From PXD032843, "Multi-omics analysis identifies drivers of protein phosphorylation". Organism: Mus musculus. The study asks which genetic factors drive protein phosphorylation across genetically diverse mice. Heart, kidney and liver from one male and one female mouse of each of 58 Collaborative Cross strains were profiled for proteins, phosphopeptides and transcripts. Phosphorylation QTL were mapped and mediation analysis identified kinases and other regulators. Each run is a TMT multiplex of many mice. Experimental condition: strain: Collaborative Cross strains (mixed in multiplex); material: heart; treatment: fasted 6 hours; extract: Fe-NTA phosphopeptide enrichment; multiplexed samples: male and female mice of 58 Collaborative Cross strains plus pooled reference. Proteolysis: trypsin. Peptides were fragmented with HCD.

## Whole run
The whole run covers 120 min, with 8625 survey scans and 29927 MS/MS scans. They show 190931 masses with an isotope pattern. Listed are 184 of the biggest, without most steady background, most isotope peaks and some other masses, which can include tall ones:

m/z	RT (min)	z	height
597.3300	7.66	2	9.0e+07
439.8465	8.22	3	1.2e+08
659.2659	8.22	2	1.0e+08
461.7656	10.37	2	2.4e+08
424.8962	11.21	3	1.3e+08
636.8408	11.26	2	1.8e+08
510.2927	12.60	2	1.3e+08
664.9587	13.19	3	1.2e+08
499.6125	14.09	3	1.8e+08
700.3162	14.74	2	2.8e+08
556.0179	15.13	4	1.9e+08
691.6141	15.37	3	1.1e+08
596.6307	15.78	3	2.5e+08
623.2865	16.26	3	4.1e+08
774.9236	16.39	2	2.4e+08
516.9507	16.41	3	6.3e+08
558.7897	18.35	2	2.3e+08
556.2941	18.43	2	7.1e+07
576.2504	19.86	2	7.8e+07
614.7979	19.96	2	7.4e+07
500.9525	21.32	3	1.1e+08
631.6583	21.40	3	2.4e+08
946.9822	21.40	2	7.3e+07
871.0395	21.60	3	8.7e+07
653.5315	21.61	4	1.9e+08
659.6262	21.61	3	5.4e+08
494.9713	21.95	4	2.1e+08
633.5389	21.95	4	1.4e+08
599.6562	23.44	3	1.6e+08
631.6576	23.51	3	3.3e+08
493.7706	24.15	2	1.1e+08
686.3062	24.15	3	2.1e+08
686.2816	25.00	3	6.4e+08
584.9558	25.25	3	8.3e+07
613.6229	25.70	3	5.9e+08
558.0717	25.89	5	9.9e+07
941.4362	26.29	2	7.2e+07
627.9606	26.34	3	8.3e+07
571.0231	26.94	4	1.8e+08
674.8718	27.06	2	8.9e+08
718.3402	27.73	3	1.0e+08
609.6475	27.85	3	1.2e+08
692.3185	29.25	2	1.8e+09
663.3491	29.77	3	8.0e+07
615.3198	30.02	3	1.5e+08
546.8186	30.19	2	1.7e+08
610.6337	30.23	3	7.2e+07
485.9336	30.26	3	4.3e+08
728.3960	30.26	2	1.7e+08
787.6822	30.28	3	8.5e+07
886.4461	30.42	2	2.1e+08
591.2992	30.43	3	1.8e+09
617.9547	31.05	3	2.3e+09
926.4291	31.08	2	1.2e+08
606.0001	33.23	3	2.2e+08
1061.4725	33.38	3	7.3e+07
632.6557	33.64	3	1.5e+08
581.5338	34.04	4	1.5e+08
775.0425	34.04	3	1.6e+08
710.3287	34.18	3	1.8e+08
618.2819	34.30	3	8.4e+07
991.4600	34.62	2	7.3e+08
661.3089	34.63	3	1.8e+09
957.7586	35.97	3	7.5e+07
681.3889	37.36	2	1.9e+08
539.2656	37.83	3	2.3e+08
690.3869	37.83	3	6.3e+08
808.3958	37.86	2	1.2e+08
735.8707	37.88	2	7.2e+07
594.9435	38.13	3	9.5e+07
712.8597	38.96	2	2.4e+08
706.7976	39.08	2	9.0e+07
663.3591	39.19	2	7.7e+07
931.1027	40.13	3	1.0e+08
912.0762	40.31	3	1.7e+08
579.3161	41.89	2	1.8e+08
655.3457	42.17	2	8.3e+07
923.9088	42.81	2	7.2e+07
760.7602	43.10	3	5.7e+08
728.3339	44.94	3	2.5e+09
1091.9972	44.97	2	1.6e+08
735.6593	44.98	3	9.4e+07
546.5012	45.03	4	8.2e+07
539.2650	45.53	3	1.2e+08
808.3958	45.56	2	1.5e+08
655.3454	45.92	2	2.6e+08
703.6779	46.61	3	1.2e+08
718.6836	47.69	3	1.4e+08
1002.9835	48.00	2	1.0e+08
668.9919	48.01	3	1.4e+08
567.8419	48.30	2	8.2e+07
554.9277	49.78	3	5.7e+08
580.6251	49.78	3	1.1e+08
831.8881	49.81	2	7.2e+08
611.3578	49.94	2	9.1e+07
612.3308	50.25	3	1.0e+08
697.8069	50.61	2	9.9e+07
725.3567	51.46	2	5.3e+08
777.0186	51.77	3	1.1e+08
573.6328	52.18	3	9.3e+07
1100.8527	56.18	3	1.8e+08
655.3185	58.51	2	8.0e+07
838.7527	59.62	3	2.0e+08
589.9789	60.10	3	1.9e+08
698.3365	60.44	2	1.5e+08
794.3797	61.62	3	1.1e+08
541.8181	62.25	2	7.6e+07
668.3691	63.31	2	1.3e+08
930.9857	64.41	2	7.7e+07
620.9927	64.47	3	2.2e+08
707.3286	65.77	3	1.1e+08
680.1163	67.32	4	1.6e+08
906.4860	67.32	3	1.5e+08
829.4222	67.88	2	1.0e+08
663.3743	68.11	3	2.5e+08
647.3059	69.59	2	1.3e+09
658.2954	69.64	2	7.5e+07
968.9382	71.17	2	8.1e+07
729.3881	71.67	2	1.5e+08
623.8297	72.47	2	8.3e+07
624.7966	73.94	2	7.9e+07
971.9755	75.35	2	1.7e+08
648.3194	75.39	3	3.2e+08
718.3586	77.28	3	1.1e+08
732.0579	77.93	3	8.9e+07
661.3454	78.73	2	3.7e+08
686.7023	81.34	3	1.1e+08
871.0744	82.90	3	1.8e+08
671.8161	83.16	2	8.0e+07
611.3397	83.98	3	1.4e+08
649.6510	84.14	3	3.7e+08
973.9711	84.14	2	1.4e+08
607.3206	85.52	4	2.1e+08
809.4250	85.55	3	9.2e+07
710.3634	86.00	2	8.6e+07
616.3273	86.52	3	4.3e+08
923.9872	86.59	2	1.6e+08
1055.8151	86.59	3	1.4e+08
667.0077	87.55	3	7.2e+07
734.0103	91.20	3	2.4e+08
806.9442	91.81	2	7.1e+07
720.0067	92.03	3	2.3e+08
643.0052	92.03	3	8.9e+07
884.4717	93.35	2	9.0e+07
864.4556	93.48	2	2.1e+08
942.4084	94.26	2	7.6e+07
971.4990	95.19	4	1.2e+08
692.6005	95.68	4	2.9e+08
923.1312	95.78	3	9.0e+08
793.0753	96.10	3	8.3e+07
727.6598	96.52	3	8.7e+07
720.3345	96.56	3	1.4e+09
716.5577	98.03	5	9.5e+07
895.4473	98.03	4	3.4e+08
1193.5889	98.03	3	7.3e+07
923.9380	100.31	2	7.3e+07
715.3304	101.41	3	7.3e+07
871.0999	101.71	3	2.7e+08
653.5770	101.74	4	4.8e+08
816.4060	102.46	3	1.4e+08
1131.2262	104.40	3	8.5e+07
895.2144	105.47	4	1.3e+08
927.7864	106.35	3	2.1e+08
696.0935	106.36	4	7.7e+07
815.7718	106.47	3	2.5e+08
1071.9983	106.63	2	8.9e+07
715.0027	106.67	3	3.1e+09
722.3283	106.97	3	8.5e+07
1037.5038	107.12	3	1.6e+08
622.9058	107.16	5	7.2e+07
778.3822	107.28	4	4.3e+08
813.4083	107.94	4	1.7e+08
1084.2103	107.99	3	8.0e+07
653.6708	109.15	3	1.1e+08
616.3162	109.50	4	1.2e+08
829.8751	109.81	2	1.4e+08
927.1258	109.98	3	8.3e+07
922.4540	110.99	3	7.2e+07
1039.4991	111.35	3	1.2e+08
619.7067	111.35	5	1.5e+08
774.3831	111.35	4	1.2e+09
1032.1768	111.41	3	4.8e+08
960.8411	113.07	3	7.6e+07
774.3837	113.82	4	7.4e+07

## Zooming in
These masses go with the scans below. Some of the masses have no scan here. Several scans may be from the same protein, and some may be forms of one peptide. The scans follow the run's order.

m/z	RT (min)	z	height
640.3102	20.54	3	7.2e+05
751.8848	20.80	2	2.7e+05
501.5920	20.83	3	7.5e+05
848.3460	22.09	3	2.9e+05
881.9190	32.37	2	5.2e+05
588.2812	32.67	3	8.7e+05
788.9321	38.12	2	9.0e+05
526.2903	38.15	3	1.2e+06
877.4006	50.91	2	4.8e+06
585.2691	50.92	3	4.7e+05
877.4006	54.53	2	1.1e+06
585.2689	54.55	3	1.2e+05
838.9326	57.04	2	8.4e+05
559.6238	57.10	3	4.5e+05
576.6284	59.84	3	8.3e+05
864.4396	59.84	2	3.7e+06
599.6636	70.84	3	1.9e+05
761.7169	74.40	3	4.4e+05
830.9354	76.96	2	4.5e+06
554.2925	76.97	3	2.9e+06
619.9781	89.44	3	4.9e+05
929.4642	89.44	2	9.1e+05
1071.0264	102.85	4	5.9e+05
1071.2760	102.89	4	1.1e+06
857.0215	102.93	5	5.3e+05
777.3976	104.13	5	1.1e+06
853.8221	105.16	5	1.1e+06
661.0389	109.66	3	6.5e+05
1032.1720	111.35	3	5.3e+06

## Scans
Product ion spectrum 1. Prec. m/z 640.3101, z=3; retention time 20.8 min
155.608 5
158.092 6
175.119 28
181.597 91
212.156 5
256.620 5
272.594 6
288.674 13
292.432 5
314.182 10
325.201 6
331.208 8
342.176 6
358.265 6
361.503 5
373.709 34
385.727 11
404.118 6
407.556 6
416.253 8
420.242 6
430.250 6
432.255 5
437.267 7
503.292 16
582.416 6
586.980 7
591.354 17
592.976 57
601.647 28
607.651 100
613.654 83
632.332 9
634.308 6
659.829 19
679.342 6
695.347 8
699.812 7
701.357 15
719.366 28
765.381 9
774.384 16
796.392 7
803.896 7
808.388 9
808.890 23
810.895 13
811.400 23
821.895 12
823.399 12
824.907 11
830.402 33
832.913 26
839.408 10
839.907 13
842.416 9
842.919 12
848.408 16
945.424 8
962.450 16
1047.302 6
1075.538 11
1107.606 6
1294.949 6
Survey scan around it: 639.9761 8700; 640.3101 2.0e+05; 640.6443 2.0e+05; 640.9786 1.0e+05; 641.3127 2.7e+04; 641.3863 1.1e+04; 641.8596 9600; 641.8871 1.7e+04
Fragment annotation: 175.119: y1; 331.208: y3; 432.255: y4; 503.292: y5; 632.332: y6; 719.366: y7; 848.408: y8; 962.450: y9; 1075.538: y10; 420.242: b1; 288.674: b2++; 158.092: y1-NH3; 314.182: y3-NH3; 701.357: y7-H2O; 830.402: y8-H2O; 945.424: y9-NH3; 373.709: b4-H3PO4++; 430.250: b5-H3PO4++; 659.829: b9-H3PO4++; 699.812: b9-H2O++; 695.347: b10-H3PO4++; 774.384: b12-H3PO4++; 607.651: p-H3PO4+++; 634.308: p-H2O+++
Suggested sequence: [TMTpro]-DRTS[Phospho]LNESEATGVR
Chance of being right: 70%
Alternative assignments: [TMTpro]-DRT[Phospho]SLNESEATGVR, probability 25%
These differ only in where the modification sits.
Protein: StAR-related lipid transfer protein 13 (Stard13, Q923Q2)

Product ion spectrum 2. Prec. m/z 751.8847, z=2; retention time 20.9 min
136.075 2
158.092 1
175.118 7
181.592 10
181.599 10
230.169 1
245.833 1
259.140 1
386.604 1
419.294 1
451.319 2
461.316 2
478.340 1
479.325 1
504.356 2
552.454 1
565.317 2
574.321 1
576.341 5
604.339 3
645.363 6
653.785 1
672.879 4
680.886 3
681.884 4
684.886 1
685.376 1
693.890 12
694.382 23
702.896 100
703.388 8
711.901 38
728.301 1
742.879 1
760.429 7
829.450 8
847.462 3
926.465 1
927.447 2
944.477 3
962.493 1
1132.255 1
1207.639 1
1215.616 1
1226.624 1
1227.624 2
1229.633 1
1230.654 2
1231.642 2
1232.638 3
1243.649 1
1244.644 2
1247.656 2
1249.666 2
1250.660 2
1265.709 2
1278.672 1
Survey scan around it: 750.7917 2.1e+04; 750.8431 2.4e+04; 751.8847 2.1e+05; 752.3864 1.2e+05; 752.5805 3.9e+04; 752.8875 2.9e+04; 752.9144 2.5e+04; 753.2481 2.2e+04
Fragment annotation: 175.118: y1; 604.339: y6; 760.429: y8; 461.316: b1; 576.341: b2; 158.092: y1-NH3; 259.140: y2-NH3; 829.450: y9-H3PO4; 944.477: y10-H3PO4; 645.363: b3-H3PO4; 565.317: b9-H3PO4++; 702.896: p-H3PO4++; 742.879: p-H2O++
Suggested sequence: [TMTpro]-RDS[Phospho]GVGASLTR
Chance of being right: 99%
Protein: StAR-related lipid transfer protein 13 (Stard13, Q923Q2) (or a close relative)

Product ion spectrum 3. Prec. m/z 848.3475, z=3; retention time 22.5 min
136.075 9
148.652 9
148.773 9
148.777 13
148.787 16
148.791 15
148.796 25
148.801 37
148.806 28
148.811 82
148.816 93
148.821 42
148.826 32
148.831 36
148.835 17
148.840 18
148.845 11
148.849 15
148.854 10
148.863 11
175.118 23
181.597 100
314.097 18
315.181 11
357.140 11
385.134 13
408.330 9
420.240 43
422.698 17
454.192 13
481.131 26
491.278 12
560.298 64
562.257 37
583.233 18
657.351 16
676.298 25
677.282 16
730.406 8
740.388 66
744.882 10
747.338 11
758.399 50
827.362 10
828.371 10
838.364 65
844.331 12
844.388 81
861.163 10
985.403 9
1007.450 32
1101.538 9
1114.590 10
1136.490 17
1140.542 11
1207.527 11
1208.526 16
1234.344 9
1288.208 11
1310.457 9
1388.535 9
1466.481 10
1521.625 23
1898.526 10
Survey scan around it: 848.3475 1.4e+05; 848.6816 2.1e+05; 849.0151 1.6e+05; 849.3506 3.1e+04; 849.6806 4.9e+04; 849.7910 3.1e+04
Fragment annotation: 175.118: y1; 562.257: y6; 676.298: y7; 747.338: y8; 844.388: y9; 422.698: y9++; 1007.450: y10; 1136.490: y11; 1207.527: y12; 844.331: y16++; 420.240: b1; 491.278: b2; 827.362: y9-NH3; 560.298: b3-H3PO4; 657.351: b4-H3PO4; 758.399: b5-H3PO4; 838.364: b5-H2O; 481.131: int PS[Phospho]TD; 136.075: immonium Y; 828.371: y9-NH3 iso1; 1208.526: y12 iso1
Suggested sequence: [TMTpro]-DAS[Phospho]PTPS[Phospho]TDAEYPANGSGADR
Chance of being right: 55%
Alternative assignments: [TMTpro]-DAS[Phospho]PTPST[Phospho]DAEYPANGSGADR, probability 40%
These differ only in where the modification sits.
Protein: Cytoplasmic protein NCK2 (Nck2, O55033)

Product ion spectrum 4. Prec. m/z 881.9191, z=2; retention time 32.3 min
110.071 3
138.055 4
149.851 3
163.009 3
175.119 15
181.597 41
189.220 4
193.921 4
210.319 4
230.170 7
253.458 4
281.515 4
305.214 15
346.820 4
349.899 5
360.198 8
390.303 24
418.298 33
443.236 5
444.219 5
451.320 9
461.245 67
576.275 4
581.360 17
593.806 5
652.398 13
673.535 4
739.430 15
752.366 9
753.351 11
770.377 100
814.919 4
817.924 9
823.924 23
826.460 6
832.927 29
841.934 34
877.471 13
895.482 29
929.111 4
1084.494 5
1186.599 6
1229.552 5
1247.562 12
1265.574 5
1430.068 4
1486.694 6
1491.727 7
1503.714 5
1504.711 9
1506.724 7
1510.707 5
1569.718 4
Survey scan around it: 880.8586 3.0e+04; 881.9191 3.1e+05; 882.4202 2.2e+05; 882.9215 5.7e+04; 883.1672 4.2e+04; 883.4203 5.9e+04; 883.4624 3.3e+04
Fragment annotation: 175.119: y1; 360.198: y3; 461.245: y4; 576.275: y5; 770.377: y7; 418.298: b1; 581.360: b2; 652.398: b3; 739.430: b4; 826.460: b5; 443.236: y4-H2O; 444.219: y4-NH3; 752.366: y7-H2O; 753.351: y7-NH3; 1084.494: y11-H3PO4; 1247.562: y12-H3PO4; 895.482: b6-H3PO4; 390.303: a1; 832.927: p-H3PO4++; 305.214: tag ion
Suggested sequence: [TMTpro]-IYASSS[Phospho]PPDTGQR
Chance of being right: 99%
Protein: 5'-AMP-activated protein kinase subunit gamma-2 (Prkag2, Q91WG5)

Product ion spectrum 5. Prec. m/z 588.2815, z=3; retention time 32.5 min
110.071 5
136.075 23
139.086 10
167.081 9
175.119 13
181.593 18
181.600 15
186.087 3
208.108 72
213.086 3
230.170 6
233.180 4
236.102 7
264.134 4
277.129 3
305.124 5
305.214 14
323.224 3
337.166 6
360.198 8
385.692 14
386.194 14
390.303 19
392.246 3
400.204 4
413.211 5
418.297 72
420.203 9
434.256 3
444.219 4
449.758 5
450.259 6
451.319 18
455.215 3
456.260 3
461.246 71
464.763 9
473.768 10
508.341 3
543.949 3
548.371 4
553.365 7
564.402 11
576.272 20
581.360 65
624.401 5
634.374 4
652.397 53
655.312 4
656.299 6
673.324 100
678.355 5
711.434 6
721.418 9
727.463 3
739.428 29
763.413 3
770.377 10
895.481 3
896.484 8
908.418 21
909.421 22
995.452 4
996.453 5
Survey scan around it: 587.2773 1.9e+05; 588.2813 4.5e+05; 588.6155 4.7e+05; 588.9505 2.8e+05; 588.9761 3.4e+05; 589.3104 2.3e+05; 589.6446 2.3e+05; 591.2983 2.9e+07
The same neutral mass as scan 4, in a different charge state and at about the same time. Recurring here: that scan's b2, b3, b4, y1, y3, y4, y5 and y7.
Fragment annotation: 175.119: y1; 360.198: y3; 461.246: y4; 576.272: y5; 673.324: y6; 337.166: y6++; 770.377: y7; 385.692: y7++; 418.297: b1; 581.360: b2; 652.397: b3; 739.428: b4; 444.219: y4-NH3; 655.312: y6-H2O; 656.299: y6-NH3; 420.203: y8-H3PO4++; 721.418: b4-H2O; 895.481: b6-H3PO4; 390.303: a1; 553.365: a2; 624.401: a3; 711.434: a4; 186.087: int GQ; 213.086: int PD; 136.075: immonium Y; 305.214: tag ion; 386.194: y7++ iso1
Suggested sequence: [TMTpro]-IYASSS[Phospho]PPDTGQR
Chance of being right: 95%
Protein: 5'-AMP-activated protein kinase subunit gamma-2 (Prkag2, Q91WG5)

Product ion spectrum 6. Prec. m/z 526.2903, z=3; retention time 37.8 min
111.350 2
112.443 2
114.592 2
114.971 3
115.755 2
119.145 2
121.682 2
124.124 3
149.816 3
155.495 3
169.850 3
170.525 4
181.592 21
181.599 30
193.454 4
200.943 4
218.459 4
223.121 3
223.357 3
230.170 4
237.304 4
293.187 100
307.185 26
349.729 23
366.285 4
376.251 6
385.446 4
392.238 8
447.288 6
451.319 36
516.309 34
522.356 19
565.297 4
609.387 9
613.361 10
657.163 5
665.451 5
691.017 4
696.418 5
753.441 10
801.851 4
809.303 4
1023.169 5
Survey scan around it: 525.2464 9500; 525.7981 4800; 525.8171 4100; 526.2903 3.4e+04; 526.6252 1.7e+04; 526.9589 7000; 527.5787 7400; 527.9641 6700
Fragment annotation: 451.319: y1; 522.356: y2; 609.387: y3; 696.418: y4; 753.441: y5; 376.251: b1; 447.288: b2; 516.309: b3-H3PO4; 613.361: b4-H3PO4
Suggested sequence: [TMTpro]-AAS[Phospho]PLGSSAK[TMTpro]
Chance of being right: 99%
Protein: Ribosome-binding protein 1 (Rrbp1, Q6ZPS0)

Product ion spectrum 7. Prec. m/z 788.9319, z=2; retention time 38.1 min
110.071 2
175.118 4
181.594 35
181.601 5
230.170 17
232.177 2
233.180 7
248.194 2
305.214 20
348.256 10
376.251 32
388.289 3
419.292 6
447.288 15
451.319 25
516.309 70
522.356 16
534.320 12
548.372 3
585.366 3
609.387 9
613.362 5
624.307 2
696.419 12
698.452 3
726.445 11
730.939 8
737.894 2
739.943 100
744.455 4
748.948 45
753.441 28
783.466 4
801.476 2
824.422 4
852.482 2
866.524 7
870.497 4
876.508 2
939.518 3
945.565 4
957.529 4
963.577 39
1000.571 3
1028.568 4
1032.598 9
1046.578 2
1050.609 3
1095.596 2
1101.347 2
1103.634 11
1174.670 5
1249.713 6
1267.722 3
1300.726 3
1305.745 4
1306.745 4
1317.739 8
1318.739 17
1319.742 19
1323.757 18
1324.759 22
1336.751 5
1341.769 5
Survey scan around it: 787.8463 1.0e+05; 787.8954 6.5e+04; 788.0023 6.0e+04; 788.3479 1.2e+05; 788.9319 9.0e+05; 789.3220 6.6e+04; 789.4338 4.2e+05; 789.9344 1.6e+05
Same neutral mass as scan 6, at another charge and at about the same time. Recurring here: that scan's b1, b2, y1, y2, y3, y4 and y5.
Fragment annotation: 451.319: y1; 522.356: y2; 609.387: y3; 696.419: y4; 753.441: y5; 866.524: y6; 963.577: y7; 376.251: b1; 447.288: b2; 824.422: b5; 945.565: y7-H2O; 1032.598: y8-H3PO4; 1103.634: y9-H3PO4; 516.309: b3-H3PO4; 613.362: b4-H3PO4; 726.445: b5-H3PO4; 783.466: b6-H3PO4; 870.497: b7-H3PO4; 957.529: b8-H3PO4; 1028.568: b9-H3PO4; 348.256: a1; 419.292: a2; 739.943: p-H3PO4++; 305.214: tag ion
Suggested sequence: [TMTpro]-AAS[Phospho]PLGSSAK[TMTpro]
Chance of being right: 99%
Protein: Ribosome-binding protein 1 (Rrbp1, Q6ZPS0)

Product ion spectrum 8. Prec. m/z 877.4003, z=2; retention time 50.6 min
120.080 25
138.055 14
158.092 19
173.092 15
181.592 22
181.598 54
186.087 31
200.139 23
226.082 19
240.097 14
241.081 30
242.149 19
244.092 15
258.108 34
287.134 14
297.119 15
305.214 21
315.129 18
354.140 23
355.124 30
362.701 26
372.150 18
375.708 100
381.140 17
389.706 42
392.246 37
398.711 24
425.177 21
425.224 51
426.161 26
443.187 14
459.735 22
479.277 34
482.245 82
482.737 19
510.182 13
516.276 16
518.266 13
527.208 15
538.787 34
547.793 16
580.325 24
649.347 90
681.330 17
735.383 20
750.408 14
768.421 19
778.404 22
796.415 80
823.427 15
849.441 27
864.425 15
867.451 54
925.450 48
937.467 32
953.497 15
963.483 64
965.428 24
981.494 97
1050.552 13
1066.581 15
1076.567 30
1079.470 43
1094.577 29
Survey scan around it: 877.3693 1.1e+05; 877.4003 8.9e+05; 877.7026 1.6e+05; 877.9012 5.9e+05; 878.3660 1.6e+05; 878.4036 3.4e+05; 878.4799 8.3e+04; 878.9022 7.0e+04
Fragment annotation: 392.246: b1; 479.277: b2; 580.325: b3; 965.428: b6; 1079.470: b7; 173.092: y2-H2O; 287.134: y3-H2O; 649.347: b4-H3PO4; 796.415: b5-H3PO4; 867.451: b6-H3PO4; 981.494: b7-H3PO4; 1094.577: b8-H3PO4; 297.119: int ENA-H2O; 315.129: int ENA; 354.140: int QEN-H2O; 372.150: int QEN; 443.187: int QENA; 120.080: immonium F; 305.214: tag ion
Suggested sequence: [TMTpro]-SSTS[Phospho]FANIQENAT
Chance of being right: 98%
Protein: Osteopetrosis-associated transmembrane protein 1 (Ostm1, Q8BGT0)

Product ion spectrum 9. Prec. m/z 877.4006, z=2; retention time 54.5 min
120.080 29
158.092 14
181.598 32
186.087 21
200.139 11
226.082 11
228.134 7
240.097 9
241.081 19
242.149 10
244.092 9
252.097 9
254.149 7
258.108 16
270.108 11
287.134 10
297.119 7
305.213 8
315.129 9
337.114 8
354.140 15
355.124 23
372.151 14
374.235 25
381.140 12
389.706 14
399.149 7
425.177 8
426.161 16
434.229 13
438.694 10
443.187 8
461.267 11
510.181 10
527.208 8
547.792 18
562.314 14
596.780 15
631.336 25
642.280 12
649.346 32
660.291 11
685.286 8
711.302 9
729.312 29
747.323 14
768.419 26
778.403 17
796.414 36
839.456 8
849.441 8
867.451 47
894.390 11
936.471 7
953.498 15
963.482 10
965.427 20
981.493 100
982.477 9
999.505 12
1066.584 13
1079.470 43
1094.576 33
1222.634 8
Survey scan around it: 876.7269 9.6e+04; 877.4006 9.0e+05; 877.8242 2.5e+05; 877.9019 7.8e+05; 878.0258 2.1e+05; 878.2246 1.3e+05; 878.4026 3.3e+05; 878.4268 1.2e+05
Fragment annotation: 660.291: b3; 747.323: b4; 894.390: b5; 965.427: b6; 1079.470: b7; 287.134: y3-H2O; 461.267: b2-H3PO4; 562.314: b3-H3PO4; 642.280: b3-H2O; 649.346: b4-H3PO4; 729.312: b4-H2O; 796.414: b5-H3PO4; 867.451: b6-H3PO4; 981.493: b7-H3PO4; 1094.576: b8-H3PO4; 1222.634: b9-H3PO4; 158.092: int AN-CO; 186.087: int AN; 200.139: int NI-CO; 226.082: int EN-H2O; 228.134: int NI; 240.097: int QE-H2O; 242.149: int IQ; 244.092: int EN; 258.108: int QE; 297.119: int ENA-H2O; 315.129: int ENA; 354.140: int QEN-H2O; 372.151: int QEN; 443.187: int QENA; 120.080: immonium F; 305.213: tag ion
Suggested sequence: [TMTpro]-S[Phospho]STSFANIQENAT
Chance of being right: 90%
Alternative assignments: [TMTpro]-SS[Phospho]TSFANIQENAT, probability 10%
These differ only in where the modification sits.
Protein: Osteopetrosis-associated transmembrane protein 1 (Ostm1, Q8BGT0)

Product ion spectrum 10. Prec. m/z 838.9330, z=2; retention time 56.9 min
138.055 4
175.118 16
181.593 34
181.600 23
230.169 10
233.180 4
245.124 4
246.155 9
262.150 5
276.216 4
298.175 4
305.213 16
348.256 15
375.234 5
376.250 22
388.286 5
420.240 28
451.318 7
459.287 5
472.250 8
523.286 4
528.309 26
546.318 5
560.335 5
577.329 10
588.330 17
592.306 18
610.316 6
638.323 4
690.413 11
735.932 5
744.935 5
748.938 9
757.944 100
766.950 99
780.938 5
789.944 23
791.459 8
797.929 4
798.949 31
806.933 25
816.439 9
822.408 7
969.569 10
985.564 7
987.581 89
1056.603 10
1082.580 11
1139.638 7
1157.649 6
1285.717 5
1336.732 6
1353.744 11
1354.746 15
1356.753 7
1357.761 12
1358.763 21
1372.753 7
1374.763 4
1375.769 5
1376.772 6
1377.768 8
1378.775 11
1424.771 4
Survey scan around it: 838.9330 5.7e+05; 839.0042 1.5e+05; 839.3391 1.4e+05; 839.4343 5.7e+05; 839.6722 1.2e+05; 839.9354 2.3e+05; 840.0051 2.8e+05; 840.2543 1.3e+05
Fragment annotation: 175.118: y1; 262.150: y2; 375.234: y3; 577.329: y5; 690.413: y6; 791.459: y7; 987.581: y9; 376.250: b1; 523.286: b2; 245.124: y2-NH3; 969.569: y9-H2O; 1056.603: y10-H3PO4; 459.287: b2-CH4SO; 592.306: b3-H3PO4; 822.408: b5-CH4SO; 348.256: a1; 789.944: p-H3PO4++; 806.933: p-CH4SO++; 298.175: int PVT; 305.213: tag ion
Suggested sequence: [TMTpro]-AM[Oxidation]S[Phospho]PVTITTISR
Chance of being right: 99%
Protein: Filamin-A-interacting protein 1 (Filip1, Q9CS72)

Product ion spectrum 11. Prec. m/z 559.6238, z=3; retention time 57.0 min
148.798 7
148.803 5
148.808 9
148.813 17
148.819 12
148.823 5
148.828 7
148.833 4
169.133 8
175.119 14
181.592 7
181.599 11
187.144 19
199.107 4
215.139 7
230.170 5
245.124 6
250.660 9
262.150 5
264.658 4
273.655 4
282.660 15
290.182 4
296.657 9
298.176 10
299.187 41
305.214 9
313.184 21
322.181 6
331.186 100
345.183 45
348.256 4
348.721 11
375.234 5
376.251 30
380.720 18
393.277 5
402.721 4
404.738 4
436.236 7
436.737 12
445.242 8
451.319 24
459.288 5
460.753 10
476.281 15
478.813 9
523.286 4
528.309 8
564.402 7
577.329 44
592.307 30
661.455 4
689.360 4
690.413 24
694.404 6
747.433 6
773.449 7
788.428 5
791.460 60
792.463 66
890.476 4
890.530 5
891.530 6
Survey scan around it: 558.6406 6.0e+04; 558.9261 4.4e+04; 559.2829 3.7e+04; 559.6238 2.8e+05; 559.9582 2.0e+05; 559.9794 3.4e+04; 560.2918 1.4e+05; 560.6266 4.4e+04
The same neutral mass as scan 10, at another charge and at about the same time. Recurring here: scan 10's b1, b2, y1, y2, y3, y5, y6 and y7.
Fragment annotation: 175.119: y1; 262.150: y2; 375.234: y3; 476.281: y4; 577.329: y5; 690.413: y6; 791.460: y7; 890.530: y8; 376.251: b1; 523.286: b2; 245.124: y2-NH3; 773.449: y7-H2O; 459.288: b2-CH4SO; 592.307: b3-H3PO4; 689.360: b4-H3PO4; 788.428: b5-H3PO4; 348.256: a1; 298.176: int PVT; 305.214: tag ion; 891.530: y8 iso1
Suggested sequence: [TMTpro]-AM[Oxidation]S[Phospho]PVTITTISR
Chance of being right: 99%
Protein: Filamin-A-interacting protein 1 (Filip1, Q9CS72)

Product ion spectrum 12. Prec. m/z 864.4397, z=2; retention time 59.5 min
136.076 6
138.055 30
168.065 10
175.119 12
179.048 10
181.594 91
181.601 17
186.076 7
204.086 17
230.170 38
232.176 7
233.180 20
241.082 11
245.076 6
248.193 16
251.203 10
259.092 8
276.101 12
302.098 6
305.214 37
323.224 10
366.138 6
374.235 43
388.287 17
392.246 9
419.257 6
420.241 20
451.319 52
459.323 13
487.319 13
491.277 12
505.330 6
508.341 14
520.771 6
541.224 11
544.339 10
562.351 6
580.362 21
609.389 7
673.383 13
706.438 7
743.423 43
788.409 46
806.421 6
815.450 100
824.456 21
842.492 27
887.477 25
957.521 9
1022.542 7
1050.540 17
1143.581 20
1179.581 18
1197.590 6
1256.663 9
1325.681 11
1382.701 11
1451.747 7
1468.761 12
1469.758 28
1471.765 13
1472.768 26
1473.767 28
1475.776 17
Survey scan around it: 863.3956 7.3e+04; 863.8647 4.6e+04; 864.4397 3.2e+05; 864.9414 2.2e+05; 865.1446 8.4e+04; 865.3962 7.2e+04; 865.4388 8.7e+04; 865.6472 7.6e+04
Fragment annotation: 451.319: y1; 580.362: y2; 743.423: y3; 842.492: y4; 957.521: y5; 1143.581: y7; 1256.663: y8; 562.351: y2-H2O; 487.319: b2-H3PO4; 544.339: b3-H3PO4; 673.383: b4-H3PO4; 788.409: b5-H3PO4; 887.477: b6-H3PO4; 1050.540: b7-H3PO4; 1179.581: b8-H3PO4; 815.450: p-H3PO4++; 302.098: int GED; 136.076: immonium Y; 305.214: tag ion
Suggested sequence: [TMTpro]-S[Phospho]IGEDVYEK[TMTpro]
Chance of being right: 99%
Protein: Filamin-A-interacting protein 1 (Filip1, Q9CS72)

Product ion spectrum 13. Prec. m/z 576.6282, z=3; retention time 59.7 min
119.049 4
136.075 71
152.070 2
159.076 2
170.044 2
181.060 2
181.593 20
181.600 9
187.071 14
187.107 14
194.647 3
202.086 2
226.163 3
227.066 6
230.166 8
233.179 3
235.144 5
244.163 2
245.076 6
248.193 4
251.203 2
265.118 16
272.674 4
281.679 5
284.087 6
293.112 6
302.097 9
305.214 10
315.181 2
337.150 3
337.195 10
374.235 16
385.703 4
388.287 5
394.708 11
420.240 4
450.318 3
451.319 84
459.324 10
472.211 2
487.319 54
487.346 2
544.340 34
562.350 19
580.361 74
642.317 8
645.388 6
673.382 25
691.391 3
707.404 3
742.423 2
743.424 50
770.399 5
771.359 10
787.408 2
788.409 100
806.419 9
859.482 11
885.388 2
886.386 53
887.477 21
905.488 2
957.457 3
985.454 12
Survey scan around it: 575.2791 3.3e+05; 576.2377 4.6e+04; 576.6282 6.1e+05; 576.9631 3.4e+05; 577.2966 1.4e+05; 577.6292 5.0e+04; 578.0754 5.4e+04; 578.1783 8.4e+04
Same neutral mass as scan 12, at another charge and at about the same time. Shared peaks include that scan's y1, y2 and y3.
Fragment annotation: 451.319: y1; 226.163: y1++; 580.361: y2; 743.424: y3; 472.211: b1; 642.317: b3; 771.359: b4; 886.386: b5; 985.454: b6; 562.350: y2-H2O; 281.679: y2-H2O++; 487.319: b2-H3PO4; 544.340: b3-H3PO4; 673.382: b4-H3PO4; 788.409: b5-H3PO4; 887.477: b6-H3PO4; 957.457: a6; 159.076: int GE-CO; 187.071: int GE; 227.066: int ED-H2O; 245.076: int ED; 265.118: int YE-CO; 284.087: int GED-H2O; 293.112: int YE; 302.097: int GED; 136.075: immonium Y; 305.214: tag ion
Suggested sequence: [TMTpro]-S[Phospho]IGEDVYEK[TMTpro]
Chance of being right: 99%
Protein: Filamin-A-interacting protein 1 (Filip1, Q9CS72)

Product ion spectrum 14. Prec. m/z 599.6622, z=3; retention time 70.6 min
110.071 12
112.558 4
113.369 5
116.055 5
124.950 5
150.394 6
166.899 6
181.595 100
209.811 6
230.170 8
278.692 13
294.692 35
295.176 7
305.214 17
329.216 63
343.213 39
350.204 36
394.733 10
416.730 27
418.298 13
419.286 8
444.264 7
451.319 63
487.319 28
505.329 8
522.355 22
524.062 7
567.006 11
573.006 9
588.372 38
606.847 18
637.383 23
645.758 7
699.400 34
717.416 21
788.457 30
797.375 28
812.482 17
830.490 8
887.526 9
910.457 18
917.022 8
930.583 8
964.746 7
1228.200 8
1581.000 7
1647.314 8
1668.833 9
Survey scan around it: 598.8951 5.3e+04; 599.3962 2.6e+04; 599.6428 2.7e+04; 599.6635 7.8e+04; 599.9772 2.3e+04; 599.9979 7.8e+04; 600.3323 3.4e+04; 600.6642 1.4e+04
Fragment annotation: 451.319: y1; 588.372: y2; 294.692: y2++; 717.416: y3; 788.457: y4; 394.733: y4++; 887.526: y5; 444.264: y5++; 606.847: y8++; 418.298: b1; 797.375: b4; 910.457: b5; 350.204: y3-H2O++; 487.319: b2-H3PO4; 699.400: b4-H3PO4; 812.482: b5-H3PO4; 567.006: p-H3PO4+++; 110.071: immonium H; 305.214: tag ion
Suggested sequence: [TMTpro]-LS[Phospho]PDIVAEHK[TMTpro]
Chance of being right: 99%
Protein: NAD(P)H dehydrogenase [quinone] 1 (Nqo1, Q64669)

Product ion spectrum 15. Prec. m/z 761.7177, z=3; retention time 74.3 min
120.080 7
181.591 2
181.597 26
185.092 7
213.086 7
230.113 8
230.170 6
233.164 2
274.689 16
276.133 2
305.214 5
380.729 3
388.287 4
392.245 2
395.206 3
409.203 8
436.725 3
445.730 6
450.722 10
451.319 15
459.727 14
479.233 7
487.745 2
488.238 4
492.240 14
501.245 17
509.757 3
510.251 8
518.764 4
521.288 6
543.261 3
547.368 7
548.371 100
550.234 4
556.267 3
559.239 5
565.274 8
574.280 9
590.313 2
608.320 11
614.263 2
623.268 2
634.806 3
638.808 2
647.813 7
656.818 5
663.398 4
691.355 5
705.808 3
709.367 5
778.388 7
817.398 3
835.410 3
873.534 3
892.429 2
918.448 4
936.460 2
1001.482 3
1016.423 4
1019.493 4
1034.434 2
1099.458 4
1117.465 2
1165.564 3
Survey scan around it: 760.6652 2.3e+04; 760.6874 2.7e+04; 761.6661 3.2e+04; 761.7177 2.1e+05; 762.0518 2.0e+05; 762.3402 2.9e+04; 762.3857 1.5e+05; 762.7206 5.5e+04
Fragment annotation: 451.319: y1; 548.371: y2; 274.689: y2++; 663.398: y3; 380.729: y4++; 873.534: y5; 392.245: b1; 521.288: b2; 608.320: b3; 709.367: b4; 1034.434: b7; 590.313: b3-H2O; 691.355: b4-H2O; 778.388: b5-H3PO4; 835.410: b6-H3PO4; 936.460: b7-H3PO4; 1016.423: b7-H2O; 1117.465: b8-H2O; 1165.564: b9-H3PO4; 185.092: int PD-CO; 213.086: int PD; 230.113: int TQ; 276.133: int QF; 120.080: immonium F; 305.214: tag ion
Suggested sequence: [TMTpro]-SESTS[Phospho]GTTQFIPDPK[TMTpro]
Chance of being right: 95%
Protein: MICOS complex subunit Mic27 (Apool, Q78IK4)

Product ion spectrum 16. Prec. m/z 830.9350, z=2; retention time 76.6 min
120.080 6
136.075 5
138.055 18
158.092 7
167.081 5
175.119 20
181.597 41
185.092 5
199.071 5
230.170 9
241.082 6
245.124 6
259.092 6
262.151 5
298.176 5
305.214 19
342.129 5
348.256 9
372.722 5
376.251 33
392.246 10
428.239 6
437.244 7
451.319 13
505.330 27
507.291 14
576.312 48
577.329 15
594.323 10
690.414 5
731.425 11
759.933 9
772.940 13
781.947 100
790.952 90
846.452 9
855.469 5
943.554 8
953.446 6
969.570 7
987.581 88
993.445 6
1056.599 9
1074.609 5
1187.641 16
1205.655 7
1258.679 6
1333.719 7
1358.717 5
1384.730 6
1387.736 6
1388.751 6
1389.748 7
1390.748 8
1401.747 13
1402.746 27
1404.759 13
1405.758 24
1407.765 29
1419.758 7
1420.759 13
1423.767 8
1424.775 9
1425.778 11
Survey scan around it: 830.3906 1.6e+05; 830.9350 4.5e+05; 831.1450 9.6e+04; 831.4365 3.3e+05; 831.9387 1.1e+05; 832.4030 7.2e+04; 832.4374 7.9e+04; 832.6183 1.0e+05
Against scan 11, this peptide measures about 15.99 Da lighter. The peaks in common include scan 11's b1, y1, y2, y5 and y6. Moved by the same mass: scan 11's b2 to 507.291.
Fragment annotation: 175.119: y1; 262.151: y2; 577.329: y5; 690.414: y6; 987.581: y9; 376.251: b1; 507.291: b2; 158.092: y1-NH3; 245.124: y2-NH3; 969.570: y9-H2O; 1056.599: y10-H3PO4; 1187.641: y11-H3PO4; 594.323: y11-H3PO4++; 576.312: b3-H3PO4; 953.446: b6-H2O; 348.256: a1; 781.947: p-H3PO4++; 298.176: int PVT; 305.214: tag ion
Suggested sequence: [TMTpro]-AMS[Phospho]PVTITTISR
Chance of being right: 99%
Protein: Filamin-A-interacting protein 1 (Filip1, Q9CS72)

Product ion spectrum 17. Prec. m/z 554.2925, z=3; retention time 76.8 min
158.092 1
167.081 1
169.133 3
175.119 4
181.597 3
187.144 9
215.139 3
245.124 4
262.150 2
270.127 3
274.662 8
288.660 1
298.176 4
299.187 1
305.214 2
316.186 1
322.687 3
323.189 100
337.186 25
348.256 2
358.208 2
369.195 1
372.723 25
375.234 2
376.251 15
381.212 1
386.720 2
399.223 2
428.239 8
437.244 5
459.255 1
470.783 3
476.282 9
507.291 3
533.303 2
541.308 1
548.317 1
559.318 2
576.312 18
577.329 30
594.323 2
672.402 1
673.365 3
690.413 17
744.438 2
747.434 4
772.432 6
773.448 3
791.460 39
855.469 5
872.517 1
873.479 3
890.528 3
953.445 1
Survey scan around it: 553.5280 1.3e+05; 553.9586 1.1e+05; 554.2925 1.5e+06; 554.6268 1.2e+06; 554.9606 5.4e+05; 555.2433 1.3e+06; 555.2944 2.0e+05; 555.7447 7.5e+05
Same neutral mass as scan 16, at another charge and at about the same time. Shared peaks include that scan's b1, b2, y1, y2, y5 and y6.
Fragment annotation: 175.119: y1; 262.150: y2; 375.234: y3; 476.282: y4; 577.329: y5; 690.413: y6; 791.460: y7; 890.528: y8; 376.251: b1; 507.291: b2; 158.092: y1-NH3; 245.124: y2-NH3; 358.208: y3-NH3; 459.255: y4-NH3; 559.318: y5-H2O; 672.402: y6-H2O; 773.448: y7-H2O; 872.517: y8-H2O; 594.323: y11-H3PO4++; 576.312: b3-H3PO4; 673.365: b4-H3PO4; 772.432: b5-H3PO4; 873.479: b6-H3PO4; 953.445: b6-H2O; 348.256: a1; 187.144: int TI-CO; 215.139: int TI; 298.176: int PVT; 316.186: int TIT; 305.214: tag ion
Suggested sequence: [TMTpro]-AMS[Phospho]PVTITTISR
Chance of being right: 99%
Protein: Filamin-A-interacting protein 1 (Filip1, Q9CS72)

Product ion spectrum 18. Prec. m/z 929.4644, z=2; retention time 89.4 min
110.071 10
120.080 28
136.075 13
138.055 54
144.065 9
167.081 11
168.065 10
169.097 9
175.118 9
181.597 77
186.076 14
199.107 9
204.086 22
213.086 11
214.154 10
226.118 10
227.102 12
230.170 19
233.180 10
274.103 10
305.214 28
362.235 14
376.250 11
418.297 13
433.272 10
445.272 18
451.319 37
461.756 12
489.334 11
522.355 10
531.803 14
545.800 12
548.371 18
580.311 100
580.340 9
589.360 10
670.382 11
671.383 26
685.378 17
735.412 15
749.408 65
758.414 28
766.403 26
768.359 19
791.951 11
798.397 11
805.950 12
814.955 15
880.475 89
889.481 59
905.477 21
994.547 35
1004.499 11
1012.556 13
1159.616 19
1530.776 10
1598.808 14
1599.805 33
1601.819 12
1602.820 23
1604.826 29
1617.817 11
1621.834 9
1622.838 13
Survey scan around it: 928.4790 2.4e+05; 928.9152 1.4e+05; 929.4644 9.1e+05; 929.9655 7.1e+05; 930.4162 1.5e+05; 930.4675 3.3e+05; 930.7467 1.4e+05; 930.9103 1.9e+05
Fragment annotation: 362.235: b1; 433.272: b2; 580.340: b3; 766.403: b5; 545.800: b8++; 798.397: b12++; 994.547: y9-H3PO4; 905.477: b6-NH3; 1159.616: b9-H3PO4; 580.311: b9-H3PO4++; 685.378: b11-H3PO4++; 749.408: b12-H3PO4++; 805.950: b13-H3PO4++; 880.475: p-H3PO4++; 120.080: immonium F; 305.214: tag ion
Suggested sequence: [TMTpro]-GAFADRPAS[Phospho]PIQIM
Chance of being right: 99%
Protein: Filamin-A-interacting protein 1 (Filip1, Q9CS72)

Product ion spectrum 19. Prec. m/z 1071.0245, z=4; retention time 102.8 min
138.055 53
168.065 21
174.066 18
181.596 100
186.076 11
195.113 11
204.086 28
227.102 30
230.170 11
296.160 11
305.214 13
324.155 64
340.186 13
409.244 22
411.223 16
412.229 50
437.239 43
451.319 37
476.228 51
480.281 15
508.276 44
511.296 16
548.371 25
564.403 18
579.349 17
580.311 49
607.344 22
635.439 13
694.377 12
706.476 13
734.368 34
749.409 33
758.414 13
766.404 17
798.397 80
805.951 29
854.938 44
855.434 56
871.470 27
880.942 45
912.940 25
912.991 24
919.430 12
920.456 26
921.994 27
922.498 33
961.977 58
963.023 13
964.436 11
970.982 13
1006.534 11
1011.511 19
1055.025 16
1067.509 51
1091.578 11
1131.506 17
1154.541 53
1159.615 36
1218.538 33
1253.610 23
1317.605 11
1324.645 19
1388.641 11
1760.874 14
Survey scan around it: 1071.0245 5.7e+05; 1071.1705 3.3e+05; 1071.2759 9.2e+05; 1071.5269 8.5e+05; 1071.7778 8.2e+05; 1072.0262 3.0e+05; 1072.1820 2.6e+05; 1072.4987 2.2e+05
Fragment annotation: 476.228: y4; 919.430: y8; 1131.506: y10; 1218.538: y11; 1317.605: y12; 1388.641: y13; 912.940: y17++; 766.404: b5; 922.498: b6; 734.368: b11++; 798.397: b12++; 854.938: b13++; 920.456: b14++; 970.982: b15++; 412.229: y4-CH4SO; 511.296: y5-CH4SO; 855.434: y8-CH4SO; 1067.509: y10-CH4SO; 1154.541: y11-CH4SO; 1253.610: y12-CH4SO; 1324.645: y13-CH4SO; 1760.874: y17-CH4SO; 880.942: y17-CH4SO++; 1159.615: b9-H3PO4; 580.311: b9-H3PO4++; 749.409: b12-H3PO4++; 805.951: b13-H3PO4++; 871.470: b14-H3PO4++; 921.994: b15-H3PO4++; 961.977: b15-H2O++; 1011.511: b16-H2O++; 1055.025: b17-H2O++; 324.155: int PPE; 340.186: int PEI; 411.223: int PEIA; 437.239: int PPEI; 508.276: int PPEIA; 607.344: int PPEIAV; 305.214: tag ion
Suggested sequence: [TMTpro]-GAFADRPAS[Phospho]PIQIMTVSTSAAPPEIAVSPDSQEVPM[Oxidation]GR
Chance of being right: 90%
Protein: Filamin-A-interacting protein 1 (Filip1, Q9CS72)

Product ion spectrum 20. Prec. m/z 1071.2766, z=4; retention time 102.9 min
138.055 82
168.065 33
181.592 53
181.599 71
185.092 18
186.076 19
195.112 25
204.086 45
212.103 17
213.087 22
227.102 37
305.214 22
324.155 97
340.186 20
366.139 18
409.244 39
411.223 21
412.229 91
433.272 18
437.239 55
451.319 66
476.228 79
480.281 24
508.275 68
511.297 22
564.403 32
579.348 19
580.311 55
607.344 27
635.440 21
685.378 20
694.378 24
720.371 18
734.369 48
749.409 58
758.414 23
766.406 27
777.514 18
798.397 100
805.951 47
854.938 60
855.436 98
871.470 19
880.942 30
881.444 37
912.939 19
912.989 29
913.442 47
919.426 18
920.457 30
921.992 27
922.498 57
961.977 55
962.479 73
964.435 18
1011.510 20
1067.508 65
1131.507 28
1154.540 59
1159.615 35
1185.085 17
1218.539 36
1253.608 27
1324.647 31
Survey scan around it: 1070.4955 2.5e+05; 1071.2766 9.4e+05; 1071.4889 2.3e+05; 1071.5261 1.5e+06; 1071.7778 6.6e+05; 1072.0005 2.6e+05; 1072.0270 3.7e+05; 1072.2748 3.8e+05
Fragment annotation: 476.228: y4; 919.426: y8; 1131.507: y10; 1218.539: y11; 912.939: y17++; 433.272: b2; 766.406: b5; 922.498: b6; 734.369: b11++; 798.397: b12++; 854.938: b13++; 920.457: b14++; 412.229: y4-CH4SO; 511.297: y5-CH4SO; 1067.508: y10-CH4SO; 1154.540: y11-CH4SO; 1253.608: y12-CH4SO; 1324.647: y13-CH4SO; 880.942: y17-CH4SO++; 1159.615: b9-H3PO4; 580.311: b9-H3PO4++; 685.378: b11-H3PO4++; 749.409: b12-H3PO4++; 805.951: b13-H3PO4++; 871.470: b14-H3PO4++; 921.992: b15-H3PO4++; 961.977: b15-H2O++; 1011.510: b16-H2O++; 1185.085: b20-NH3++; 324.155: int PPE; 340.186: int PEI; 411.223: int PEIA; 437.239: int PPEI; 508.275: int PPEIA; 607.344: int PPEIAV; 305.214: tag ion; 855.436: b13++ iso1; 881.444: y17-CH4SO++ iso1; 913.442: y17++ iso1; 962.479: b15-H2O++ iso1
Suggested sequence: [TMTpro]-GAFADRPAS[Phospho]PIQIMTVSTSAAPPEIAVSPDSQEVPM[Oxidation]GR picked at isotope +1
Chance of being right: 90%
Protein: Filamin-A-interacting protein 1 (Filip1, Q9CS72)

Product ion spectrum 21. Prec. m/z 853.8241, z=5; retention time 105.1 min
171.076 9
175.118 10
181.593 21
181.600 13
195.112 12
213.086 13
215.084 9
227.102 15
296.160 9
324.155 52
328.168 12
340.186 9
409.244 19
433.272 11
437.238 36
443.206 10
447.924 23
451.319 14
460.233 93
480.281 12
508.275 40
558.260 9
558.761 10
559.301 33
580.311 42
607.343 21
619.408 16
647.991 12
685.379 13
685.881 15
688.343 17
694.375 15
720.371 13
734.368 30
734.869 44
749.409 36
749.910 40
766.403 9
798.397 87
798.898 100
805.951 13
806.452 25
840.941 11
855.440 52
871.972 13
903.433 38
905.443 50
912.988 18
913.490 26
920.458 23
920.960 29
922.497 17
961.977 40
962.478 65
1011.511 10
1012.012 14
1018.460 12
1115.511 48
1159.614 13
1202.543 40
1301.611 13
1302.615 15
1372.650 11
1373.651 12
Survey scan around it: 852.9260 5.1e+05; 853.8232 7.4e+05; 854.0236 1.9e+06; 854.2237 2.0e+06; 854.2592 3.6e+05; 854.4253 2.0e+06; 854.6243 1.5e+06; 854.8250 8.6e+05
Against scan 19, this peptide measures about 15.98 Da lighter. Recurring here: that scan's b5, b6, b11++, b12++ and b14++. Shifted by that mass: that scan's y4 to 460.233, y8 to 903.433, y10 to 1115.511, y11 to 1202.543, y12 to 1301.611.
Fragment annotation: 175.118: y1; 460.233: y4; 559.301: y5; 688.343: y6; 903.433: y8; 1018.460: y9; 1115.511: y10; 558.260: y10++; 1202.543: y11; 1301.611: y12; 1372.650: y13; 433.272: b2; 766.403: b5; 922.497: b6; 734.368: b11++; 798.397: b12++; 920.458: b14++; 443.206: y4-NH3; 1159.614: b9-H3PO4; 580.311: b9-H3PO4++; 685.379: b11-H3PO4++; 749.409: b12-H3PO4++; 805.951: b13-H3PO4++; 961.977: b15-H2O++; 962.478: b15-NH3++; 1011.511: b16-H2O++; 1012.012: b16-NH3++; 195.112: int PP; 213.086: int PD; 227.102: int PE; 324.155: int PPE; 328.168: int VPM; 340.186: int PEI; 437.238: int PPEI; 508.275: int PPEIA; 607.343: int PPEIAV; 558.761: y10++ iso1; 685.881: b11-H3PO4++ iso1; 734.869: b11++ iso1; 749.910: b12-H3PO4++ iso1; 798.898: b12++ iso1; 920.960: b14++ iso1; 1302.615: y12 iso1; 1373.651: y13 iso1
Suggested sequence: [TMTpro]-GAFADRPAS[Phospho]PIQIMTVSTSAAPPEIAVSPDSQEVPMGR
Chance of being right: 90%
Protein: Filamin-A-interacting protein 1 (Filip1, Q9CS72)

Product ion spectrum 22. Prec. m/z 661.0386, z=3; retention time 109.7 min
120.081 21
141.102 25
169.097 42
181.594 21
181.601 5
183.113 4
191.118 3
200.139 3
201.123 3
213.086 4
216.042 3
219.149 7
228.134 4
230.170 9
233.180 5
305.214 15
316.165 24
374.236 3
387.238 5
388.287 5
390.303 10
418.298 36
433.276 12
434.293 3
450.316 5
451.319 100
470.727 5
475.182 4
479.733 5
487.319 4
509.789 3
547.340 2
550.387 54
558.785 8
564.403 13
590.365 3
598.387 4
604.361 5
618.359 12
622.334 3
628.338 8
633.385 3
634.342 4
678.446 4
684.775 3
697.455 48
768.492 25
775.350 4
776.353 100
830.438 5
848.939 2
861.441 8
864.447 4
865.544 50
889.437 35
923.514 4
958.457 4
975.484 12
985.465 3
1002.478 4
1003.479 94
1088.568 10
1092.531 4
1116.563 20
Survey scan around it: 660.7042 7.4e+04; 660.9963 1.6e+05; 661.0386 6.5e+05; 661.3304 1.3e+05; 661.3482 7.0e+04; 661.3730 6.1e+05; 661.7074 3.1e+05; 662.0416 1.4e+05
Fragment annotation: 451.319: y1; 550.387: y2; 697.455: y3; 768.492: y4; 865.544: y5; 433.276: y5++; 418.298: b1; 776.353: b3; 889.437: b4; 1003.479: b5; 1116.563: b6; 434.293: y1-NH3; 985.465: b5-H2O; 390.303: a1; 861.441: a4; 975.484: a5; 1088.568: a6; 141.102: int PA-CO; 169.097: int PA; 200.139: int LN-CO; 228.134: int LN; 316.165: int PAF; 120.081: immonium F; 216.042: immonium Y(ph); 305.214: tag ion
Suggested sequence: [TMTpro]-IY[Phospho]DLNIPAFVK[TMTpro]
Chance of being right: 99%
Protein: Cytoplasmic protein NCK2 (Nck2, O55033)

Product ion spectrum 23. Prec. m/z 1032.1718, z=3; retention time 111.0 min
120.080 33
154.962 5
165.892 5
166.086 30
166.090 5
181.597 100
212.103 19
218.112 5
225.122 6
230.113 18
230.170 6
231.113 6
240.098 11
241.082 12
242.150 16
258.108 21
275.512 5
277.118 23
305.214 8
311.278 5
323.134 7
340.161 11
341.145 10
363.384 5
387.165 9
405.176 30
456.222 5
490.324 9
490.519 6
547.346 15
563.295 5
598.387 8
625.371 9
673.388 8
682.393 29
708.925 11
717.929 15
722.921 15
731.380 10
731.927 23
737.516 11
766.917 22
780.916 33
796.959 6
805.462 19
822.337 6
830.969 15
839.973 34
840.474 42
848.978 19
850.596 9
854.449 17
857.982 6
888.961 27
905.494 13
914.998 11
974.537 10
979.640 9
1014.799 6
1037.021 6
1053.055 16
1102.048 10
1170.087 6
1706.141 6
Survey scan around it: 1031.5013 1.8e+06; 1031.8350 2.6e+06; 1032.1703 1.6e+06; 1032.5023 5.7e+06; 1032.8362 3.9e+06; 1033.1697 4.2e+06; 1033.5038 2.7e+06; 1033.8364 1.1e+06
Fragment annotation: no ion series assigned
Suggested sequence: no confident match

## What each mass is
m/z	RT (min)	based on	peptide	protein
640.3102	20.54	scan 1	[TMTpro]-DRTS[Phospho]LNESEATGVR (site uncertain)	Stard13
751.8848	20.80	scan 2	[TMTpro]-RDS[Phospho]GVGASLTR	Stard13 (or a close relative)
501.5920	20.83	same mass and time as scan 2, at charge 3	[TMTpro]-RDS[Phospho]GVGASLTR	Stard13 (or a close relative)
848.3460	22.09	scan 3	[TMTpro]-DAS[Phospho]PTPS[Phospho]TDAEYPANGSGADR (site uncertain)	Nck2
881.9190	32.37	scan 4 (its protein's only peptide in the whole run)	[TMTpro]-IYASSS[Phospho]PPDTGQR	Prkag2 (rests on one peptide)
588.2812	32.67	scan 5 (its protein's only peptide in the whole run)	[TMTpro]-IYASSS[Phospho]PPDTGQR	Prkag2 (rests on one peptide)
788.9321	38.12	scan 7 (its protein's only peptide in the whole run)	[TMTpro]-AAS[Phospho]PLGSSAK[TMTpro]	Rrbp1 (rests on one peptide)
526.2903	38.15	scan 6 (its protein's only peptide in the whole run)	[TMTpro]-AAS[Phospho]PLGSSAK[TMTpro]	Rrbp1 (rests on one peptide)
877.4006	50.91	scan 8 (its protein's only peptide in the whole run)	[TMTpro]-SSTS[Phospho]FANIQENAT	Ostm1 (rests on one peptide)
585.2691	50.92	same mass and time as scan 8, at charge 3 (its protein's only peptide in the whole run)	[TMTpro]-SSTS[Phospho]FANIQENAT	Ostm1 (rests on one peptide)
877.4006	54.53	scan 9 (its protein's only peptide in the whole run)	[TMTpro]-S[Phospho]STSFANIQENAT (site uncertain)	Ostm1 (rests on one peptide)
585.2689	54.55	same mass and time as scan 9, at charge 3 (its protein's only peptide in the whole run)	[TMTpro]-S[Phospho]STSFANIQENAT (site uncertain)	Ostm1 (rests on one peptide)
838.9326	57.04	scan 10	[TMTpro]-AM[Oxidation]S[Phospho]PVTITTISR	Filip1
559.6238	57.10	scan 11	[TMTpro]-AM[Oxidation]S[Phospho]PVTITTISR	Filip1
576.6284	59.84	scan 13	[TMTpro]-S[Phospho]IGEDVYEK[TMTpro]	Filip1
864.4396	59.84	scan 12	[TMTpro]-S[Phospho]IGEDVYEK[TMTpro]	Filip1
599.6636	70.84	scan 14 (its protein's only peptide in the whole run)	[TMTpro]-LS[Phospho]PDIVAEHK[TMTpro]	Nqo1 (rests on one peptide)
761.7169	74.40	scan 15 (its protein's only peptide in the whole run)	[TMTpro]-SESTS[Phospho]GTTQFIPDPK[TMTpro]	Apool (rests on one peptide)
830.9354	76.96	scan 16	[TMTpro]-AMS[Phospho]PVTITTISR	Filip1
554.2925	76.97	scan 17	[TMTpro]-AMS[Phospho]PVTITTISR	Filip1
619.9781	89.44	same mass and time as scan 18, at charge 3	[TMTpro]-GAFADRPAS[Phospho]PIQIM	Filip1
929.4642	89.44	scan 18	[TMTpro]-GAFADRPAS[Phospho]PIQIM	Filip1
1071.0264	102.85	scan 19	[TMTpro]-GAFADRPAS[Phospho]PIQIMTVSTSAAPPEIAVSPDSQEVPM[Oxidation]GR	Filip1
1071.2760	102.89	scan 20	[TMTpro]-GAFADRPAS[Phospho]PIQIMTVSTSAAPPEIAVSPDSQEVPM[Oxidation]GR picked at isotope +1	Filip1
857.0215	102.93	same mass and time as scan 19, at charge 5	[TMTpro]-GAFADRPAS[Phospho]PIQIMTVSTSAAPPEIAVSPDSQEVPM[Oxidation]GR	Filip1
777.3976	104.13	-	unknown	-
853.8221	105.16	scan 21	[TMTpro]-GAFADRPAS[Phospho]PIQIMTVSTSAAPPEIAVSPDSQEVPMGR	Filip1
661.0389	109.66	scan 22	[TMTpro]-IY[Phospho]DLNIPAFVK[TMTpro]	Nck2
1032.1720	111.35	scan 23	unknown	-

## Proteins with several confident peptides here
- Scans 1 and 2: 2 peptides of StAR-related lipid transfer protein 13 (Stard13, Q923Q2). These scans cover residues 554-567 and 570-580 of its 1113 residues. 1 of the peptides could also come from a close relative.
- Scans 3 and 22: 2 peptides of Cytoplasmic protein NCK2 (Nck2, O55033). These scans cover residues 88-119 of its 380 residues.
- Scans 10, 11, 12, 13, 16, 17, 18, 19, 20 and 21: 4 peptides of Filamin-A-interacting protein 1 (Filip1, Q9CS72). These scans cover residues 138-146, 977-988 and 997-1034 of its 1214 residues.